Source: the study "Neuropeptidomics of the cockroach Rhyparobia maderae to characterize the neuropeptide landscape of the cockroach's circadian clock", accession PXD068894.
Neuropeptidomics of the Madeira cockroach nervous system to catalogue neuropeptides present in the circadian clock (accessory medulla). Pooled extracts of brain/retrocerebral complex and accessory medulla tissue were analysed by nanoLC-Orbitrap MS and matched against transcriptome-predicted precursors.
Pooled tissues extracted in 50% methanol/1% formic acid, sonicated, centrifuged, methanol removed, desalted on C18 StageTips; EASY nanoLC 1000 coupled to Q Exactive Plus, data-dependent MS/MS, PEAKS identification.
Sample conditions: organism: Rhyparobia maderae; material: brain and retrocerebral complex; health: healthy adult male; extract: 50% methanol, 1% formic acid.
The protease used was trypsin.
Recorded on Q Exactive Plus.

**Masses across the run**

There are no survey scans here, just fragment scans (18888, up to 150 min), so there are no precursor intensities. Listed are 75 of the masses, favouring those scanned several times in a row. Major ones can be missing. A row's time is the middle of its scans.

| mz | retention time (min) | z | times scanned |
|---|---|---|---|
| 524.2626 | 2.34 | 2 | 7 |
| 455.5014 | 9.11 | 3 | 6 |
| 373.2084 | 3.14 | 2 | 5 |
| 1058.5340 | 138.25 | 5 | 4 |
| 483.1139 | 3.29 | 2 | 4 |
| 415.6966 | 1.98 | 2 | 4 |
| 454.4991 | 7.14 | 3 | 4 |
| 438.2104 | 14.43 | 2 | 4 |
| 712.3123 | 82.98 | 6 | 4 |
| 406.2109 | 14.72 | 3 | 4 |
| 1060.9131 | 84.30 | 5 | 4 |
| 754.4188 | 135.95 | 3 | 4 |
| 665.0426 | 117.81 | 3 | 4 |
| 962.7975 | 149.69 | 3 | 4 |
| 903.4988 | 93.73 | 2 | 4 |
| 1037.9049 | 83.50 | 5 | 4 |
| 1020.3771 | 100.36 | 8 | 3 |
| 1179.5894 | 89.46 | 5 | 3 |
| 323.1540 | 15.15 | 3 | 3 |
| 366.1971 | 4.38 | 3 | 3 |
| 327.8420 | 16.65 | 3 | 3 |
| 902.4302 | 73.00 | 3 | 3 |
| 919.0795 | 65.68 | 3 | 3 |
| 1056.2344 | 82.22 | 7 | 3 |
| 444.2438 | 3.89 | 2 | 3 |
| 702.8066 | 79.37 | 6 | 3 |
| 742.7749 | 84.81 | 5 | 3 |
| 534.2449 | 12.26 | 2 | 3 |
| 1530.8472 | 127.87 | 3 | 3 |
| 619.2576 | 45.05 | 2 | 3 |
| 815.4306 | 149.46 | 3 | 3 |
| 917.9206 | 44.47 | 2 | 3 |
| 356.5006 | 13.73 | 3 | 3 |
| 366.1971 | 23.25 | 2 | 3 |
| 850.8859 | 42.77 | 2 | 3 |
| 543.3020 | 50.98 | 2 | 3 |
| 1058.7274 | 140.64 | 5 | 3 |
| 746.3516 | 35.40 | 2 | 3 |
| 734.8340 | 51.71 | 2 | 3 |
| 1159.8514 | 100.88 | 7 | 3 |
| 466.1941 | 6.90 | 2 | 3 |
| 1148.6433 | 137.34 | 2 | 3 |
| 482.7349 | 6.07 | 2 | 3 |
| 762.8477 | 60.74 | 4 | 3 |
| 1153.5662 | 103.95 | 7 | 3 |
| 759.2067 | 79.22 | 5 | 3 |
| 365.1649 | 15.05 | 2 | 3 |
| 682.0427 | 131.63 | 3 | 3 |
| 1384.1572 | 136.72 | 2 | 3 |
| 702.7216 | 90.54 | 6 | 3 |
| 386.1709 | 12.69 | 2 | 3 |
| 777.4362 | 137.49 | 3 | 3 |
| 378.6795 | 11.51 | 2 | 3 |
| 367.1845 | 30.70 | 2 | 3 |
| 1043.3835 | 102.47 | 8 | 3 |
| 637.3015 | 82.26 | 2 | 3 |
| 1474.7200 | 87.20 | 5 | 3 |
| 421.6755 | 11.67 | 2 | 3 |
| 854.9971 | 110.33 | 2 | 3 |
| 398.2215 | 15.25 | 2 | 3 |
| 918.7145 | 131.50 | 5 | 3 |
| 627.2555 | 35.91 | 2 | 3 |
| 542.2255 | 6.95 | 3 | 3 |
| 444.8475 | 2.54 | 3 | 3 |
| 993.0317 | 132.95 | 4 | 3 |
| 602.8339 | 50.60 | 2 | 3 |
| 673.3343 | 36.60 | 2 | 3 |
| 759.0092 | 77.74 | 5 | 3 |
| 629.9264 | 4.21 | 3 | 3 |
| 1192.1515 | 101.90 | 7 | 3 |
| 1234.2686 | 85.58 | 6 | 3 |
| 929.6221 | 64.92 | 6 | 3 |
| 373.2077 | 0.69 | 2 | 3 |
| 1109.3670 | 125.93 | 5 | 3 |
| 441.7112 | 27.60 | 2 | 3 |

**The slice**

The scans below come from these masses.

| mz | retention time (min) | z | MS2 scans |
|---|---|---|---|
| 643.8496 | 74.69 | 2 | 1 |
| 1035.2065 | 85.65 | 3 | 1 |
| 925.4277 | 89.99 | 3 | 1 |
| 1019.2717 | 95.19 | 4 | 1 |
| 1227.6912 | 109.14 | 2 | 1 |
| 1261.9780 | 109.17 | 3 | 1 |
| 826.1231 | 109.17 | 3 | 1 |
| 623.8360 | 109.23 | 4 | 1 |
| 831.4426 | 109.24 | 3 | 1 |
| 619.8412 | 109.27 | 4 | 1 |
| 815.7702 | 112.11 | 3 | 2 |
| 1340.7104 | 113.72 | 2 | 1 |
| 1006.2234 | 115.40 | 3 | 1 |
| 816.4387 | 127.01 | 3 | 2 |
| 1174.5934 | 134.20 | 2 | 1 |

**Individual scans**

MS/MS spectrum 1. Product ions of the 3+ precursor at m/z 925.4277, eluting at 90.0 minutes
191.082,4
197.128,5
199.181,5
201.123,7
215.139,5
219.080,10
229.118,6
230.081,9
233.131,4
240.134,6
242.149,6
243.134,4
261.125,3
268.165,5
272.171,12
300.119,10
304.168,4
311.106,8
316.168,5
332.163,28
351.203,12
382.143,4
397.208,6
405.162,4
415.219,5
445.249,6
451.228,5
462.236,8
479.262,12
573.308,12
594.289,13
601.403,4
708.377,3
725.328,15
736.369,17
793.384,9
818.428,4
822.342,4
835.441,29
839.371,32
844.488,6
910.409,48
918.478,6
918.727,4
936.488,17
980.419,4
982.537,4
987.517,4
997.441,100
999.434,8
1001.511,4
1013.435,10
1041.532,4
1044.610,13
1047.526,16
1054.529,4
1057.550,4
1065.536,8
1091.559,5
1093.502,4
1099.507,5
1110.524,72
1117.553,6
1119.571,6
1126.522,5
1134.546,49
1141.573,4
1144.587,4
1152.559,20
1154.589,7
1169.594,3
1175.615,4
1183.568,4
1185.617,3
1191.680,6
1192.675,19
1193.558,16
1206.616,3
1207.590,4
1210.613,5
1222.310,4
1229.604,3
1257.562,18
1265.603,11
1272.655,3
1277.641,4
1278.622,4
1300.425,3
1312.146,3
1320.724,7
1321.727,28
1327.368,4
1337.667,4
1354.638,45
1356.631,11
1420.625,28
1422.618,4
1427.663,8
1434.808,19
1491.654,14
Candidate: M[+15.9949]AILQYVTESMAYM[+15.9949]LSANMDQGFK - 0.99
Interpreted peaks:
- y3 +GFK, 351.203
- y4 +Q, 479.262
- y4^2, 240.134
- y5 +D, 594.289
- y6 +M, 725.328
- y7 +N, 839.371
- y8 +A, 910.409
- y9 +S, 997.441
- y10 +L, 1110.524
- y11 +M[+15.9949], 1257.562
- y12 +Y, 1420.625
- y13 +A, 1491.654
- b2 +M[+15.9949]A, 219.080
- b3 +I, 332.163
- b4 +L, 445.249
- b5 +Q, 573.308
- b6 +Y, 736.369
- b7 +V, 835.441
- b8 +T, 936.488
- b9 +E, 1065.536
- b10 +S, 1152.559
- b12 +MA, 1354.638
- y4-17, 462.236
- y7-17, 822.342
- y9-17, 980.419
- y10-17, 1093.502
- y11-64, 1193.558
- y12-64, 1356.631
- y13-64, 1427.663
- b3-64, 268.165
- b8-18, 918.478
- b9-18, 1047.526
- b10-18, 1134.546
- a2, 191.082
- a3, 304.168
- a6, 708.377
- int. VT, 201.123
- int. M[+15.9949]L-28, 233.131
- int. LQ, 242.149
- int. M[+15.9949]L, 261.125
- int. YM[+15.9949], 311.106
- int. AYM[+15.9949], 382.143

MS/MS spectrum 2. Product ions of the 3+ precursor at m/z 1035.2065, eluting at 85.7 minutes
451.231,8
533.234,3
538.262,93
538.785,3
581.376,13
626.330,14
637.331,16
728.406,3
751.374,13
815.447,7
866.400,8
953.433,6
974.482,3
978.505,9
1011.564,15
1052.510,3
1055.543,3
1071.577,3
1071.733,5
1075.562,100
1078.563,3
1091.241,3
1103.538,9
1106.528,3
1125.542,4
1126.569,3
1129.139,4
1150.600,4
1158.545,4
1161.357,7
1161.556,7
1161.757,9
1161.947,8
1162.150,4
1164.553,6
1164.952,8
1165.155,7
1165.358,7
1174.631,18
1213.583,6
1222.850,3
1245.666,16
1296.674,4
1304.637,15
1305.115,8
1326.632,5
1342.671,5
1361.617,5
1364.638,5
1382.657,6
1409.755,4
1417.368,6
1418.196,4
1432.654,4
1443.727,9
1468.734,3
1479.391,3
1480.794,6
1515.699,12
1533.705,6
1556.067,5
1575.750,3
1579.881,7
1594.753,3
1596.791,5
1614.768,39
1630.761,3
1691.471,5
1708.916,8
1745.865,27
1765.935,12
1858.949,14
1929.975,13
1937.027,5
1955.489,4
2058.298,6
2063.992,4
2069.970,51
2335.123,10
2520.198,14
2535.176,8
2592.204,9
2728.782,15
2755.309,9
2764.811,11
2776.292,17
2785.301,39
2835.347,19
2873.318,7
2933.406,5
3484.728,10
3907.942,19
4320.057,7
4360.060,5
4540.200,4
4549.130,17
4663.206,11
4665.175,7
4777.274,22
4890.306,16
Candidate: AVLTMDETGTEAAAATVLLAVPYSM[+15.9949]PPIVR - 0.90
Interpreted peaks:
- y5, 581.376
- y6 +M[+15.9949], 728.406
- y7 +S, 815.447
- y8 +Y, 978.505
- y9 +P, 1075.562
- y10 +V, 1174.631
- y11 +A, 1245.666
- b14, 1361.617
- b15 +A, 1432.654
- b16 +T, 1533.705
- b18 +VL, 1745.865
- b19 +L, 1858.949
- b20 +A, 1929.975
- y9-64, 1011.564
- b16-18, 1515.699
- b17-18, 1614.768

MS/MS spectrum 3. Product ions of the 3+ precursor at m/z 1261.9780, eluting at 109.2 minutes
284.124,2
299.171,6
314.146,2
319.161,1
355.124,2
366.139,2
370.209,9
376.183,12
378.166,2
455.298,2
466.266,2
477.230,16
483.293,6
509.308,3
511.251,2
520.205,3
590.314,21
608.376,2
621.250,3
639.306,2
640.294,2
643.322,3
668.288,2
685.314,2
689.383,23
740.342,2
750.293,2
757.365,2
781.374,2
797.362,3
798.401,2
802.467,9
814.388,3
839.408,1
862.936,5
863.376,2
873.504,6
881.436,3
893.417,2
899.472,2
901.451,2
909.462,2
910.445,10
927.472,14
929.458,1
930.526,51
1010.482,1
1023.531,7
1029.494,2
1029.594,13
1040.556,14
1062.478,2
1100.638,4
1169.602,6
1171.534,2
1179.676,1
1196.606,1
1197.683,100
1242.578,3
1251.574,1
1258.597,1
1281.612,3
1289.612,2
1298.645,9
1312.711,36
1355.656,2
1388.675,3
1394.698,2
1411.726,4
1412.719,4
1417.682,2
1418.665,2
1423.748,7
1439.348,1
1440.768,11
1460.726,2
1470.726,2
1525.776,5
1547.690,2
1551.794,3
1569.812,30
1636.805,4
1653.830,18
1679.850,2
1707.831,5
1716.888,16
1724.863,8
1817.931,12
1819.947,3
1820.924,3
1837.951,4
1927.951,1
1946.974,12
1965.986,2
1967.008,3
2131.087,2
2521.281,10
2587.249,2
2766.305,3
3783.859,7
Candidate: ALNALC[+57.0215]NGLIEELNQALETFEQDPAVGAIVLTGGDK - 0.99
Interpreted peaks:
- y3 +GDK, 319.161
- y4 +G, 376.183
- y5 +T, 477.230
- y6 +L, 590.314
- y7 +V, 689.383
- y8 +I, 802.467
- y9 +A, 873.504
- y10 +G, 930.526
- y11 +V, 1029.594
- y12 +A, 1100.638
- y13 +P, 1197.683
- y14 +D, 1312.711
- y15 +Q, 1440.768
- y16 +E, 1569.812
- y17 +F, 1716.888
- y18 +T, 1817.931
- y18^2, 909.462
- y19 +E, 1946.974
- y21 +AL, 2131.087
- b3 +ALN, 299.171
- b4 +A, 370.209
- b5 +L, 483.293
- b6 +C[+57.0215], 643.322
- b7 +N, 757.365
- b8 +G, 814.388
- b9 +L, 927.472
- b10 +I, 1040.556
- b11 +E, 1169.602
- b12 +E, 1298.645
- b13 +L, 1411.726
- b14 +N, 1525.776
- b15 +Q, 1653.830
- b16 +A, 1724.863
- b17 +L, 1837.951
- b23, 2587.249
- y13-18, 1179.676
- y15-17, 1423.748
- y16-18, 1551.794
- b5-17, 466.266
- b7-17, 740.342
- b8-17, 797.362
- b9-17, 910.445
- b10-17, 1023.531
- b12-17, 1281.612
- b13-17, 1394.698
- b15-17, 1636.805
- b17-18, 1819.947
- b17-17, 1820.924
- a5, 455.298
- a9, 899.472
- int. DPA, 284.124
- int. NQA, 314.146
- int. ETF, 378.166
- int. PAVGAI, 509.308
- int. FEQD, 520.205
- b13 M+1, 1412.719

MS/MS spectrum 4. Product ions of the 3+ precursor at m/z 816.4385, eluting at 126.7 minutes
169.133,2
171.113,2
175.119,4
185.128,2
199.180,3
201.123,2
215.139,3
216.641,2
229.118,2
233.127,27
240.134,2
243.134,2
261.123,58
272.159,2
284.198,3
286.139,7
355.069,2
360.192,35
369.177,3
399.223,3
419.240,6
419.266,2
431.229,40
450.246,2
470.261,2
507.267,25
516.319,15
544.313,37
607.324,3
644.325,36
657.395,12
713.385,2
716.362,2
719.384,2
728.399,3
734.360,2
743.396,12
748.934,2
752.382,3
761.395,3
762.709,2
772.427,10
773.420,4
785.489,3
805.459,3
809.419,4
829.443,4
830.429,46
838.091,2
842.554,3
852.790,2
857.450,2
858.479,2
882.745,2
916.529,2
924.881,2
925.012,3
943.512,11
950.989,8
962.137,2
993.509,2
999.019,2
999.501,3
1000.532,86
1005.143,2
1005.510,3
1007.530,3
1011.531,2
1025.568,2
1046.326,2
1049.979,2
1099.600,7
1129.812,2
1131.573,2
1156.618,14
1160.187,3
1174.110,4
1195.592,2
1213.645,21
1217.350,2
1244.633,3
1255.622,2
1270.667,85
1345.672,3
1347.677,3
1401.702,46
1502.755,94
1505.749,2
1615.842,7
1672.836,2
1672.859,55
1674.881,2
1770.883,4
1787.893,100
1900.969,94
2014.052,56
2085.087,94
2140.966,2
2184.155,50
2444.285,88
Candidate: PYVALIDGITMGGGVGLSVHGQFR selected as M+3 - 0.90
Interpreted peaks:
- y1 +R, 175.119
- y3 +QF, 450.246
- y4 +G, 507.267
- y5 +H, 644.325
- y6 +V, 743.396
- y7 +S, 830.429
- y8 +L, 943.512
- y9 +G, 1000.532
- y10 +V, 1099.600
- y11 +G, 1156.618
- y12 +G, 1213.645
- y12^2, 607.324
- y13 +G, 1270.667
- y14 +M, 1401.702
- y15 +T, 1502.755
- y16 +I, 1615.842
- y17 +G, 1672.859
- y18 +D, 1787.893
- y19 +I, 1900.969
- y19^2, 950.989
- y20 +L, 2014.052
- y20^2, 1007.530
- y21 +A, 2085.087
- y22 +V, 2184.155
- y23^2 +Y, 1174.110
- b2 +PY, 261.123
- b3 +V, 360.192
- b4 +A, 431.229
- b5 +L, 544.313
- b6 +I, 657.395
- b7 +D, 772.427
- b8 +G, 829.443
- b14, 1345.672
- y20-17^2, 999.019
- b10-18, 1025.568
- a2, 233.127
- a5, 516.319
- precursor-18^3, 809.419
- precursor, 2444.285
- int. VA, 171.113
- int. AL, 185.128
- int. LS, 201.123
- int. IT, 215.139
- int. ID, 229.118
- int. GIT, 272.159
- int. VAL, 284.198
- int. IDG, 286.139
- int. LIDG, 399.223

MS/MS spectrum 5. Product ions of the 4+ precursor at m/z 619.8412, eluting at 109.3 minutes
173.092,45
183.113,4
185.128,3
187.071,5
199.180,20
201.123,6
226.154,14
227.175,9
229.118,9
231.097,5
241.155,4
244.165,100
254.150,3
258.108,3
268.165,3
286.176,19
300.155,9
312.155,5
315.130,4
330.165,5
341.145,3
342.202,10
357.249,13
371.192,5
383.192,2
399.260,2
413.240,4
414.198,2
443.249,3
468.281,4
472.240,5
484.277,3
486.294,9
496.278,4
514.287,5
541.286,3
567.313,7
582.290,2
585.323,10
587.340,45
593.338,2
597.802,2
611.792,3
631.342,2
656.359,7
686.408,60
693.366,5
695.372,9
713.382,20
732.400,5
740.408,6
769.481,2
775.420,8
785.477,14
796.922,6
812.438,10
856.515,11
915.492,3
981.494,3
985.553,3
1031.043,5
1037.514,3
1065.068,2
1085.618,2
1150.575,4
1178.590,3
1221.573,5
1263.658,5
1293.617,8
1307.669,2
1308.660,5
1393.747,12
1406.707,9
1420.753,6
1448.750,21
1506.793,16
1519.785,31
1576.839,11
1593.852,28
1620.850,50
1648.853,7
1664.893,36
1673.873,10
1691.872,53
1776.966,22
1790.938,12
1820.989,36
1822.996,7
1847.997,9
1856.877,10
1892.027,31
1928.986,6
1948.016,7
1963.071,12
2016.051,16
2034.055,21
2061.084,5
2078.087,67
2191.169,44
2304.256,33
Candidate: no confident match

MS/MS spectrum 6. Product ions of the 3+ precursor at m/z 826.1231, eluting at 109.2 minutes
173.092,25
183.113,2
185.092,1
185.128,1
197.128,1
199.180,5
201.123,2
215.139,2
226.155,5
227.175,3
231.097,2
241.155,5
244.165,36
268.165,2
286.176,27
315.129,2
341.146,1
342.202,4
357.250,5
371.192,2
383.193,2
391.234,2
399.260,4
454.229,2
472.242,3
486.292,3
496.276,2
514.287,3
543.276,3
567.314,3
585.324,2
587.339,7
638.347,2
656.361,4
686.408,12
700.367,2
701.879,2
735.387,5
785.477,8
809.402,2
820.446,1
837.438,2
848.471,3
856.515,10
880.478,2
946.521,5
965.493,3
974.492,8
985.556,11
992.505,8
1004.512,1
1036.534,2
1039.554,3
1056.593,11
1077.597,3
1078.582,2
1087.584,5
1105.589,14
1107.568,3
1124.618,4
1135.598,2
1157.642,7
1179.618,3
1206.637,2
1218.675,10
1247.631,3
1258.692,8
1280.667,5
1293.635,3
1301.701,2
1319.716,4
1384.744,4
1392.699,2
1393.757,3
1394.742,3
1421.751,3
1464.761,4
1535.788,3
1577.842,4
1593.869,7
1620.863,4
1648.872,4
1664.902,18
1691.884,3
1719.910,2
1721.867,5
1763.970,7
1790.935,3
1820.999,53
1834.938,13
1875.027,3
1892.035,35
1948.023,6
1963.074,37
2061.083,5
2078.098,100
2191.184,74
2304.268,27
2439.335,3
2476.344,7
Candidate: no peptide assigned

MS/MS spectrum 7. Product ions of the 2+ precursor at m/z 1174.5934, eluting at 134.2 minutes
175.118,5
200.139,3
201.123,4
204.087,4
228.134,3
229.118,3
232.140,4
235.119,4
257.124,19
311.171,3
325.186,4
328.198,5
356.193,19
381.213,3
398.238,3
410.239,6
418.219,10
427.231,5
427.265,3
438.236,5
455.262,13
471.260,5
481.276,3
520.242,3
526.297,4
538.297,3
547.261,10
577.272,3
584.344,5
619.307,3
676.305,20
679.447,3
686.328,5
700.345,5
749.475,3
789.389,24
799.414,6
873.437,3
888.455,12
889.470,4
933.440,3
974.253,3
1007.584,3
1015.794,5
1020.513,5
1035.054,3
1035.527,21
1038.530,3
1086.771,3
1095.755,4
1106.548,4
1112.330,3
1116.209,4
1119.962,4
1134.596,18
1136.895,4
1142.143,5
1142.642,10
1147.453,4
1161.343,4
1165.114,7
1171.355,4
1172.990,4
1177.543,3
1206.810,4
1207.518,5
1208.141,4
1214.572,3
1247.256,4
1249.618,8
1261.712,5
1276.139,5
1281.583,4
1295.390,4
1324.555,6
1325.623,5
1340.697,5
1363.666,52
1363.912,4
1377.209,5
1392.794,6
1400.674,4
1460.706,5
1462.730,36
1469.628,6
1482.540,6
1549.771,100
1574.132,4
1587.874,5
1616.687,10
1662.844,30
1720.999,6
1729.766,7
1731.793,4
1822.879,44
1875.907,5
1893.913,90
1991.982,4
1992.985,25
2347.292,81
Candidate: GAQVVAC[+57.0215]LSVNDVFVIEEWGR - 0.99
Interpreted peaks:
- y1 +R, 175.118
- y2 +G, 232.140
- y3 +W, 418.219
- y4 +E, 547.261
- y5 +E, 676.305
- y6 +I, 789.389
- y7 +V, 888.455
- y8 +F, 1035.527
- y9 +V, 1134.596
- y10 +D, 1249.618
- y11 +N, 1363.666
- y12 +V, 1462.730
- y13 +S, 1549.771
- y14 +L, 1662.844
- y15 +C[+57.0215], 1822.879
- y16 +A, 1893.913
- y17 +V, 1992.985
- b3 +GAQ, 257.124
- b4 +V, 356.193
- b5 +V, 455.262
- b6 +A, 526.297
- b7 +C[+57.0215], 686.328
- b8 +L, 799.414
- b12, 1214.572
- b14 +VF, 1460.706
- y16-18, 1875.907
- b5-17, 438.236
- a4, 328.198
- a5, 427.265
- int. QV-28, 200.139
- int. LS, 201.123
- int. QV, 228.134
- int. AQVV, 398.238

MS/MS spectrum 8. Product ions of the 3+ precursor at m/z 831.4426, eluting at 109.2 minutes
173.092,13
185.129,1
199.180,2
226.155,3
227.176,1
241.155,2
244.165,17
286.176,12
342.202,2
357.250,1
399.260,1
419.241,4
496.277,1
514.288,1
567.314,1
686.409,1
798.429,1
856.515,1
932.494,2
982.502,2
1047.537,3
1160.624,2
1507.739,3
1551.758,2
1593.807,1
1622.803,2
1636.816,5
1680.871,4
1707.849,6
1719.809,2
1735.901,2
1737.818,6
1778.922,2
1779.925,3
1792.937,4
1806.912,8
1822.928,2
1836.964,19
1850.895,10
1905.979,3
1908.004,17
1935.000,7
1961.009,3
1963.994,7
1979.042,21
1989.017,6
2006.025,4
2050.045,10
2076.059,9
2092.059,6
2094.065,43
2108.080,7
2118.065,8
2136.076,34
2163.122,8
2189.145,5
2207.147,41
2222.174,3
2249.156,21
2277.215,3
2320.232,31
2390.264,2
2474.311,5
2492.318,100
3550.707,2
Candidate: TALLDAAGVASLLTTAEAVVTEIPK and a calcium ion in place of two protons (+37.947 Da), position not fixed by the fragments - 0.90
Interpreted peaks:
- y2 +PK, 244.165
- y3 +I, 357.250
- y6 +VTE, 686.409
- y8 +AV, 856.515
- y16, 1680.871
- y18 +GV, 1836.964
- y19 +A, 1908.004
- y20 +A, 1979.042
- y21 +D, 2094.065
- y21^2, 1047.537
- y22 +L, 2207.147
- y23 +L, 2320.232
- y23^2, 1160.624
- b2 +TA, 173.092
- b3 +L, 286.176
- b4 +L, 399.260
- b5 +D, 514.288
- b17, 1636.816
- b18 +A, 1707.849
- b19 +V, 1806.912
- b20 +V, 1905.979
- b22 +TE, 2136.076
- b23 +I, 2249.156
- y2-18, 226.155
- y21-18, 2076.059
- y22-18, 2189.145
- b5-18, 496.277
- b6-18, 567.314
- b21-18, 1989.017
- b22-18, 2118.065
- a19, 1778.922
- a22, 2108.080
- precursor, 2492.318
- int. AL, 185.129
- int. LL-28, 199.180
- int. LL, 227.176
- int. LLD, 342.202
- a19 M+1, 1779.925

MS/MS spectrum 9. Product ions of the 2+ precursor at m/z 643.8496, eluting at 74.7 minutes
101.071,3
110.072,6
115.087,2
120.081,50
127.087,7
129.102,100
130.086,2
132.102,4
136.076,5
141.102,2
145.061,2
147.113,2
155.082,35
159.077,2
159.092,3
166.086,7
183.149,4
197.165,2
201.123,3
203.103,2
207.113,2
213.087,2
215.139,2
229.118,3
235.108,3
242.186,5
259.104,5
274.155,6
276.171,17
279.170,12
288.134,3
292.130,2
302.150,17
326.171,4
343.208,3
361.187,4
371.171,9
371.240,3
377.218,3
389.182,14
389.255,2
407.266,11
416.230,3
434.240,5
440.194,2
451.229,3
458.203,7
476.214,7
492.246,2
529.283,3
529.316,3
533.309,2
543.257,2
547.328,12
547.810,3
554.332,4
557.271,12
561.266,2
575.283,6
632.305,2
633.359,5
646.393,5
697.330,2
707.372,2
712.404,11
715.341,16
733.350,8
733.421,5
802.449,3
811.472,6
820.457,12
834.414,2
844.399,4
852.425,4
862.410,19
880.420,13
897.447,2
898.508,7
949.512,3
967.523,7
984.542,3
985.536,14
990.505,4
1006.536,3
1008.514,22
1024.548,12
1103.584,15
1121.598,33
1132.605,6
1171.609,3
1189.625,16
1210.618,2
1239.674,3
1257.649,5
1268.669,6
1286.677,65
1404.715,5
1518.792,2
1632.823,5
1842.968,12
Candidate: PGFSSVGTFKIF - 0.99
Interpreted peaks:
- y1 +F, 166.086
- y2 +I, 279.170
- y3 +K, 407.266
- y4 +F, 554.332
- y6 +GT, 712.404
- y7 +V, 811.472
- y8 +S, 898.508
- y9 +S, 985.536
- y10 +F, 1132.605
- y11 +G, 1189.625
- b2 +PG, 155.082
- b3 +F, 302.150
- b4 +S, 389.182
- b5 +S, 476.214
- b6 +V, 575.283
- b7 +G, 632.305
- b8 +T, 733.350
- b9 +F, 880.420
- b10 +K, 1008.514
- b11 +I, 1121.598
- y3-18, 389.255
- y9-18, 967.523
- y11-18, 1171.609
- b4-18, 371.171
- b5-18, 458.203
- b6-18, 557.271
- b8-18, 715.341
- b9-18, 862.410
- b10-18, 990.505
- b11-18, 1103.584
- a2, 127.087
- a3, 274.155
- a4, 361.187
- a9, 852.425
- precursor, 1286.677
- int. GT, 159.077
- int. FS-28, 207.113
- int. FS, 235.108
- int. KI, 242.186
- int. FK, 276.171
- int. GFS, 292.130
- int. TFK, 377.218
- int. GTFK, 434.240
- immonium F, 120.081

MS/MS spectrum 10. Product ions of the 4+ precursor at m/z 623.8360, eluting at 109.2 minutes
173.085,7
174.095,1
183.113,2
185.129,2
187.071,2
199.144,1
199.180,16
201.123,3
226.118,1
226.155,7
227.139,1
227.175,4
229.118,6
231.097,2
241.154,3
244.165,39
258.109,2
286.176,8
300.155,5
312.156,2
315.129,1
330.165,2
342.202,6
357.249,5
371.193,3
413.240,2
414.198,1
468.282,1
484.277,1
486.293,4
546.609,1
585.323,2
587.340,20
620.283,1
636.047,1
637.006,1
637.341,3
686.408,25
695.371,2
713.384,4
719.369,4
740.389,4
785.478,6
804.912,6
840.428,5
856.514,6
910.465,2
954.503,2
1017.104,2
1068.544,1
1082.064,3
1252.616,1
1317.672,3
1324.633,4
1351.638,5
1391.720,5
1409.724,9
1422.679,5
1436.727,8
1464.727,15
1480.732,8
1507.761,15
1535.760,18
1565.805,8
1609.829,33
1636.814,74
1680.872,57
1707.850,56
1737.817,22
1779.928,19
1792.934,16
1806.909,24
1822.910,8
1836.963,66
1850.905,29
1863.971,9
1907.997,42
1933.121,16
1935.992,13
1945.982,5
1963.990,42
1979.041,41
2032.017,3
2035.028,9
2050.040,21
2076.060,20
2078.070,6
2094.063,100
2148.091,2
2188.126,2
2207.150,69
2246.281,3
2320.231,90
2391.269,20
The same neutral mass and time as scan 8, whose y8, y16, y18, y19, y20, y21, y22 and y23 recur. So it is probably the same peptide, though this scan can't settle it alone.
Candidate: not identified

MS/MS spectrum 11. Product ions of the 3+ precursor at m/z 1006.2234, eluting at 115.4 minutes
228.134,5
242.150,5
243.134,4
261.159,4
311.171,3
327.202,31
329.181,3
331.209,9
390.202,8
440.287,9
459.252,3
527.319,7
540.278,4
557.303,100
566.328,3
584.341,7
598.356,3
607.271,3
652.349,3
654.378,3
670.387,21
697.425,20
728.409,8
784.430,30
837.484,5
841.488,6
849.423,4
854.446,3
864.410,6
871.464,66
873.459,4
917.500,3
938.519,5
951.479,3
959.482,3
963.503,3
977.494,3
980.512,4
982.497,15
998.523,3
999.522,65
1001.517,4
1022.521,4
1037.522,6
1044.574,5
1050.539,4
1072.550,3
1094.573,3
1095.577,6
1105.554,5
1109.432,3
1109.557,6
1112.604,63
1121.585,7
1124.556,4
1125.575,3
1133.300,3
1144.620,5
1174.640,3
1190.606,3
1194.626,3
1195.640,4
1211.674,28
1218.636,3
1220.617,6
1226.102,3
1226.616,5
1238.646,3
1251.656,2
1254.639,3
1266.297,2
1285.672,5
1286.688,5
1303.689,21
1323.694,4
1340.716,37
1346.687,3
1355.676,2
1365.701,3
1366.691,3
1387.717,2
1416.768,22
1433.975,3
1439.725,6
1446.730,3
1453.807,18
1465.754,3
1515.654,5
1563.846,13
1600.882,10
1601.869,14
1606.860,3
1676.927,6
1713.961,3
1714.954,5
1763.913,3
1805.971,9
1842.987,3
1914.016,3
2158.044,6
Candidate: VVQISGLSATFAEIFLEVLQSNLPEGVR - 0.99
Interpreted peaks:
- y3 +GVR, 331.209
- y5 +PE, 557.303
- y6 +L, 670.387
- y7 +N, 784.430
- y8 +S, 871.464
- y9 +Q, 999.522
- y10 +L, 1112.604
- y11 +V, 1211.674
- y12 +E, 1340.716
- y13 +L, 1453.807
- y14 +F, 1600.882
- y15 +I, 1713.961
- y16 +E, 1842.987
- b3 +VVQ, 327.202
- b4 +I, 440.287
- b5 +S, 527.319
- b6 +G, 584.341
- b7 +L, 697.425
- b12, 1174.640
- b13 +E, 1303.689
- b14 +I, 1416.768
- b15 +F, 1563.846
- b16 +L, 1676.927
- b17 +E, 1805.971
- y5-17, 540.278
- y9-17, 982.497
- y10-17, 1095.577
- y12-17, 1323.694
- b6-18, 566.328
- b9-18, 837.484
- b13-18, 1285.672
- int. VQ, 228.134
- int. QI, 242.150
- int. EI, 243.134
- int. IF, 261.159
- int. QIS-18, 311.171
- int. QIS, 329.181
- int. EIF, 390.202
- y15 M+1, 1714.954

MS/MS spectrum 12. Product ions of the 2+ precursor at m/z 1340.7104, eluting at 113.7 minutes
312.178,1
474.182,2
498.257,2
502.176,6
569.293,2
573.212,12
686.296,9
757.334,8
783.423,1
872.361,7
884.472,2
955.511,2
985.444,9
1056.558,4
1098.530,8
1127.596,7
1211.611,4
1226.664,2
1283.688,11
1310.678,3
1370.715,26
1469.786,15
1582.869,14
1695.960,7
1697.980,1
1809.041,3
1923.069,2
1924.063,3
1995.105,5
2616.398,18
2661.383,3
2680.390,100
Candidate: [-17.0265]-QM[+15.9949]GWALADLLLVSGVATATTLAWHR - 0.95
Interpreted peaks:
- y2 +HR, 312.178
- y3 +W, 498.257
- y4 +A, 569.293
- y6 +TL, 783.423
- y7 +T, 884.472
- y8 +A, 955.511
- y9 +T, 1056.558
- y10 +A, 1127.596
- y11 +V, 1226.664
- y12 +G, 1283.688
- y13 +S, 1370.715
- y14 +V, 1469.786
- y15 +L, 1582.869
- y16 +L, 1695.960
- y17 +L, 1809.041
- y18 +D, 1924.063
- y19 +A, 1995.105
- b4, 502.176
- b5 +A, 573.212
- b6 +L, 686.296
- b7 +A, 757.334
- b8 +D, 872.361
- b9 +L, 985.444
- b10 +L, 1098.530
- b11 +L, 1211.611
- b12 +V, 1310.678
- a4, 474.182
- precursor, 2680.390

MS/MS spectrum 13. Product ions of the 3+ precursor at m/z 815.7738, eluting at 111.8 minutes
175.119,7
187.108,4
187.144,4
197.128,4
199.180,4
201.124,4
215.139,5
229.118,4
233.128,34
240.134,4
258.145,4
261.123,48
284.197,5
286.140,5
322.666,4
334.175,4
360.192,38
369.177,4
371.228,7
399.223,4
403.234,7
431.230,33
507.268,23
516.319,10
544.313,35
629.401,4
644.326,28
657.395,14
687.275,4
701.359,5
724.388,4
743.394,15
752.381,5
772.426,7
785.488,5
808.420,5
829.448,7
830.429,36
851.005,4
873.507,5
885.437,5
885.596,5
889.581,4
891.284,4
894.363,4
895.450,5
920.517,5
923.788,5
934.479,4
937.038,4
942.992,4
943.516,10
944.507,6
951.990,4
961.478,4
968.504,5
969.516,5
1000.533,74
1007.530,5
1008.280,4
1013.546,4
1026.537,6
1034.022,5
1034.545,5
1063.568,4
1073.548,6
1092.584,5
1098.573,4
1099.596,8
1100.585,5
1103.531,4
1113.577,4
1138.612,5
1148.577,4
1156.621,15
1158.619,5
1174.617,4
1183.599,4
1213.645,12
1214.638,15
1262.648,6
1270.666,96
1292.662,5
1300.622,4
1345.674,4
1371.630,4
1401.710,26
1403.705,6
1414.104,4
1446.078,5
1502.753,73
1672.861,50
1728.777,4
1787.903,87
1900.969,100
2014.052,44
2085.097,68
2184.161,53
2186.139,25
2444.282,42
Candidate: PYVALIDGITMGGGVGLSVHGQFR selected as M+1 - 0.90
Interpreted peaks:
- y1 +R, 175.119
- y4 +GQF, 507.268
- y5 +H, 644.326
- y5^2, 322.666
- y6 +V, 743.394
- y7 +S, 830.429
- y8 +L, 943.516
- y9 +G, 1000.533
- y10 +V, 1099.596
- y11 +G, 1156.621
- y12 +G, 1213.645
- y13 +G, 1270.666
- y14 +M, 1401.710
- y14^2, 701.359
- y15 +T, 1502.753
- y16^2 +I, 808.420
- y17 +G, 1672.861
- y18 +D, 1787.903
- y19 +I, 1900.969
- y20 +L, 2014.052
- y20^2, 1007.530
- y21 +A, 2085.097
- y22 +V, 2184.161
- y22^2, 1092.584
- b2 +PY, 261.123
- b3 +V, 360.192
- b4 +A, 431.230
- b5 +L, 544.313
- b6 +I, 657.395
- b7 +D, 772.426
- b8 +G, 829.448
- b11 +ITM, 1174.617
- b14 +GGG, 1345.674
- b20^2, 969.516
- y11-18, 1138.612
- y18-18^2, 885.437
- y21-17^2, 1034.545
- a2, 233.128
- a4, 403.234
- a5, 516.319
- a6, 629.401
- precursor, 2444.282
- int. SV, 187.108
- int. IT-28, 187.144
- int. IT-18, 197.128
- int. LS, 201.124
- int. IT, 215.139
- int. ID, 229.118
- int. GLS-18, 240.134
- int. GLS, 258.145
- int. VAL, 284.197
- int. IDG, 286.140
- int. YVA, 334.175
- int. LIDG, 399.223
- y12 M+1, 1214.638

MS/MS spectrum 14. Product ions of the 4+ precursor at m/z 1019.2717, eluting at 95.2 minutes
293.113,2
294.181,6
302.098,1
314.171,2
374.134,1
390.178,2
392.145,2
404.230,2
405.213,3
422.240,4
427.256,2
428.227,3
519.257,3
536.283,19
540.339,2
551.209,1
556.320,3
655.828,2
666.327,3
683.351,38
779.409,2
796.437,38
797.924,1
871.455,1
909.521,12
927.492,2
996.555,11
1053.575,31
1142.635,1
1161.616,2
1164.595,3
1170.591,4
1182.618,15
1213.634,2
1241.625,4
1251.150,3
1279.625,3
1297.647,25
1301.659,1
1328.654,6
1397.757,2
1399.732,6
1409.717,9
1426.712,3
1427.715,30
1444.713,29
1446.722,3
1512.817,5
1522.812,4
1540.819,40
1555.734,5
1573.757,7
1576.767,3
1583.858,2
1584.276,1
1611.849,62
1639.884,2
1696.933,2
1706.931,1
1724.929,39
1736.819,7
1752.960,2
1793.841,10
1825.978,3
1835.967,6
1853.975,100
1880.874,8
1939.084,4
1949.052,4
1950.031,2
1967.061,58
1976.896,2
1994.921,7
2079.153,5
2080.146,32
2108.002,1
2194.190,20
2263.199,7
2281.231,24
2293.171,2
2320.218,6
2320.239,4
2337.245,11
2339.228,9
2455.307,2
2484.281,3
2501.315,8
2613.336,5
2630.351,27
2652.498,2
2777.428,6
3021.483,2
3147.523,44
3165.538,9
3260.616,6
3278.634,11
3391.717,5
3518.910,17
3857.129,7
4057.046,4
Candidate: DVGRKPPTFGDASVIALELLNSGYEFDEGSIIFNQFK - 0.99
Interpreted peaks:
- y2 +FK, 294.181
- y3 +Q, 422.240
- y4 +N, 536.283
- y5 +F, 683.351
- y6 +I, 796.437
- y7 +I, 909.521
- y8 +S, 996.555
- y9 +G, 1053.575
- y10 +E, 1182.618
- y11 +D, 1297.647
- y12 +F, 1444.713
- y13 +E, 1573.757
- y14 +Y, 1736.819
- y15 +G, 1793.841
- y16 +S, 1880.874
- y17 +N, 1994.921
- y18 +L, 2108.002
- b4, 428.227
- b5 +K, 556.320
- b11, 1170.591
- b12 +A, 1241.625
- b13 +S, 1328.654
- b15 +VI, 1540.819
- b16 +A, 1611.849
- b17 +L, 1724.929
- b18 +E, 1853.975
- b18^2, 927.492
- b19 +L, 1967.061
- b20 +L, 2080.146
- b21 +N, 2194.190
- b22 +S, 2281.231
- b24 +GY, 2501.315
- b24^2, 1251.150
- b25 +E, 2630.351
- b26 +F, 2777.428
- b27^2 +D, 1446.722
- b28 +E, 3021.483
- b30 +GS, 3165.538
- b31 +I, 3278.634
- b32 +I, 3391.717
- y3-18, 404.230
- y3-17, 405.213
- y4-17, 519.257
- y5-17, 666.327
- y6-17, 779.409
- y11-18, 1279.625
- y12-18, 1426.712
- y13-18, 1555.734
- y17-18, 1976.896
- b13-18^2, 655.828
- b14-18, 1409.717
- b15-18, 1522.812
- b16-17^2, 797.924
- b17-18, 1706.931
- b18-18, 1835.967
- b19-18, 1949.052
- b19-17, 1950.031
- b22-18, 2263.199
- b23-18, 2320.239
- b24-17, 2484.281
- b25-17, 2613.336
- b30-18, 3147.523
- b31-18, 3260.616
- a12, 1213.634
- a15, 1512.817
- a16, 1583.858
- a17, 1696.933
- a18, 1825.978
- int. YE, 293.113
- int. DEG, 302.098
- int. ALE, 314.171
- int. EFD-18, 374.134
- int. FNQ, 390.178
- int. EFD, 392.145
- int. IALE, 427.256

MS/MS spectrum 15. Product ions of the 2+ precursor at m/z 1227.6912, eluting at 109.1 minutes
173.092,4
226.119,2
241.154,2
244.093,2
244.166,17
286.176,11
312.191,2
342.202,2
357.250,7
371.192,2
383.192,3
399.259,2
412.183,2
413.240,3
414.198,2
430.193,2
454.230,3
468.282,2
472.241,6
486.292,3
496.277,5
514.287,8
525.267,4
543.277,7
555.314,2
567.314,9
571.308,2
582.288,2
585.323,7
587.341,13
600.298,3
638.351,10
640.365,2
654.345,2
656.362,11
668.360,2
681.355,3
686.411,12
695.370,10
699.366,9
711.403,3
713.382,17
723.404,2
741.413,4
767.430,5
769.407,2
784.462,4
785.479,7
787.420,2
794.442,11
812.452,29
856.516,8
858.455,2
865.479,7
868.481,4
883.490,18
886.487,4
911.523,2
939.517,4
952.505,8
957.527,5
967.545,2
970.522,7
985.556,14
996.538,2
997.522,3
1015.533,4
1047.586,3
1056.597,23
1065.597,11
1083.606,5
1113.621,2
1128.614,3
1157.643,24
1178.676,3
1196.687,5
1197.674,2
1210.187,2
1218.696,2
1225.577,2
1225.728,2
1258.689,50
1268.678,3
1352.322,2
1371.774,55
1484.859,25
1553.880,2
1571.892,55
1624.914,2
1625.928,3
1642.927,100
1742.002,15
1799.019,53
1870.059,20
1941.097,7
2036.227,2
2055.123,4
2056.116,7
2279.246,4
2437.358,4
Against scan 8, this peptide measures about 37.94 Da lighter. Shared peaks include scan 8's b2, b3, b4, b5, y2, y3, y6 and y8. Shifted by that mass: scan 8's y16 to 1642.927, y18 to 1799.019, y19 to 1870.059, y20 to 1941.097, y21 to 2056.116.
Candidate: TALLDAAGVASLLTTAEAVVTEIPK - 0.99
Interpreted peaks:
- y2 +PK, 244.166
- y3 +I, 357.250
- y4 +E, 486.292
- y5 +T, 587.341
- y6 +V, 686.411
- y7 +V, 785.479
- y8 +A, 856.516
- y9 +E, 985.556
- y10 +A, 1056.597
- y11 +T, 1157.643
- y12 +T, 1258.689
- y13 +L, 1371.774
- y14 +L, 1484.859
- y15 +S, 1571.892
- y16 +A, 1642.927
- y17 +V, 1742.002
- y18 +G, 1799.019
- y19 +A, 1870.059
- y20 +A, 1941.097
- y21 +D, 2056.116
- b2 +TA, 173.092
- b3 +L, 286.176
- b4 +L, 399.259
- b5 +D, 514.287
- b6 +A, 585.323
- b7 +A, 656.362
- b8 +G, 713.382
- b9 +V, 812.452
- b10 +A, 883.490
- b11 +S, 970.522
- b12 +L, 1083.606
- b13 +L, 1196.687
- y4-18, 468.282
- y9-18, 967.545
- y15-18, 1553.880
- y16-18, 1624.914
- b5-18, 496.277
- b6-18, 567.314
- b7-18, 638.351
- b8-18, 695.370
- b9-18, 794.442
- b10-18, 865.479
- b11-18, 952.505
- b12-18, 1065.597
- b13-18, 1178.676
- a9, 784.462
- precursor-18^2, 1218.696
- int. LLD, 342.202
- int. LDAA, 371.192
- int. ALLD, 413.240
- y16-18 M+1, 1625.928

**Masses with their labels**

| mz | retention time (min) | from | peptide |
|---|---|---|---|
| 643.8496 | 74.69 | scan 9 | PGFSSVGTFKIF |
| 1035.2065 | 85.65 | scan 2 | AVLTMDETGTEAAAATVLLAVPYSM[+15.9949]PPIVR |
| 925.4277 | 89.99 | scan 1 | M[+15.9949]AILQYVTESMAYM[+15.9949]LSANMDQGFK |
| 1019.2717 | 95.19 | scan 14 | DVGRKPPTFGDASVIALELLNSGYEFDEGSIIFNQFK |
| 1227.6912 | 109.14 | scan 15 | TALLDAAGVASLLTTAEAVVTEIPK |
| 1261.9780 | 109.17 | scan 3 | ALNALC[+57.0215]NGLIEELNQALETFEQDPAVGAIVLTGGDK |
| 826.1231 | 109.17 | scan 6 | unassigned |
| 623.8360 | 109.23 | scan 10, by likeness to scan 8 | TALLDAAGVASLLTTAEAVVTEIPK and a calcium ion in place of two protons (+37.947 Da), position not fixed by the fragments |
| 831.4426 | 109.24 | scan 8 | TALLDAAGVASLLTTAEAVVTEIPK, carrying a calcium ion in place of two protons (+37.947 Da) at an undetermined site |
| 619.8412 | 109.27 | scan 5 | unassigned |
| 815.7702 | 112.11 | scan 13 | PYVALIDGITMGGGVGLSVHGQFR selected as M+1 |
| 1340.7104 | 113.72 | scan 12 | [-17.0265]-QM[+15.9949]GWALADLLLVSGVATATTLAWHR |
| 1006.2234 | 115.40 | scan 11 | VVQISGLSATFAEIFLEVLQSNLPEGVR |
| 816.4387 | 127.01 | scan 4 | PYVALIDGITMGGGVGLSVHGQFR selected as M+3 |
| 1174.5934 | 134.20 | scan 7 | GAQVVAC[+57.0215]LSVNDVFVIEEWGR |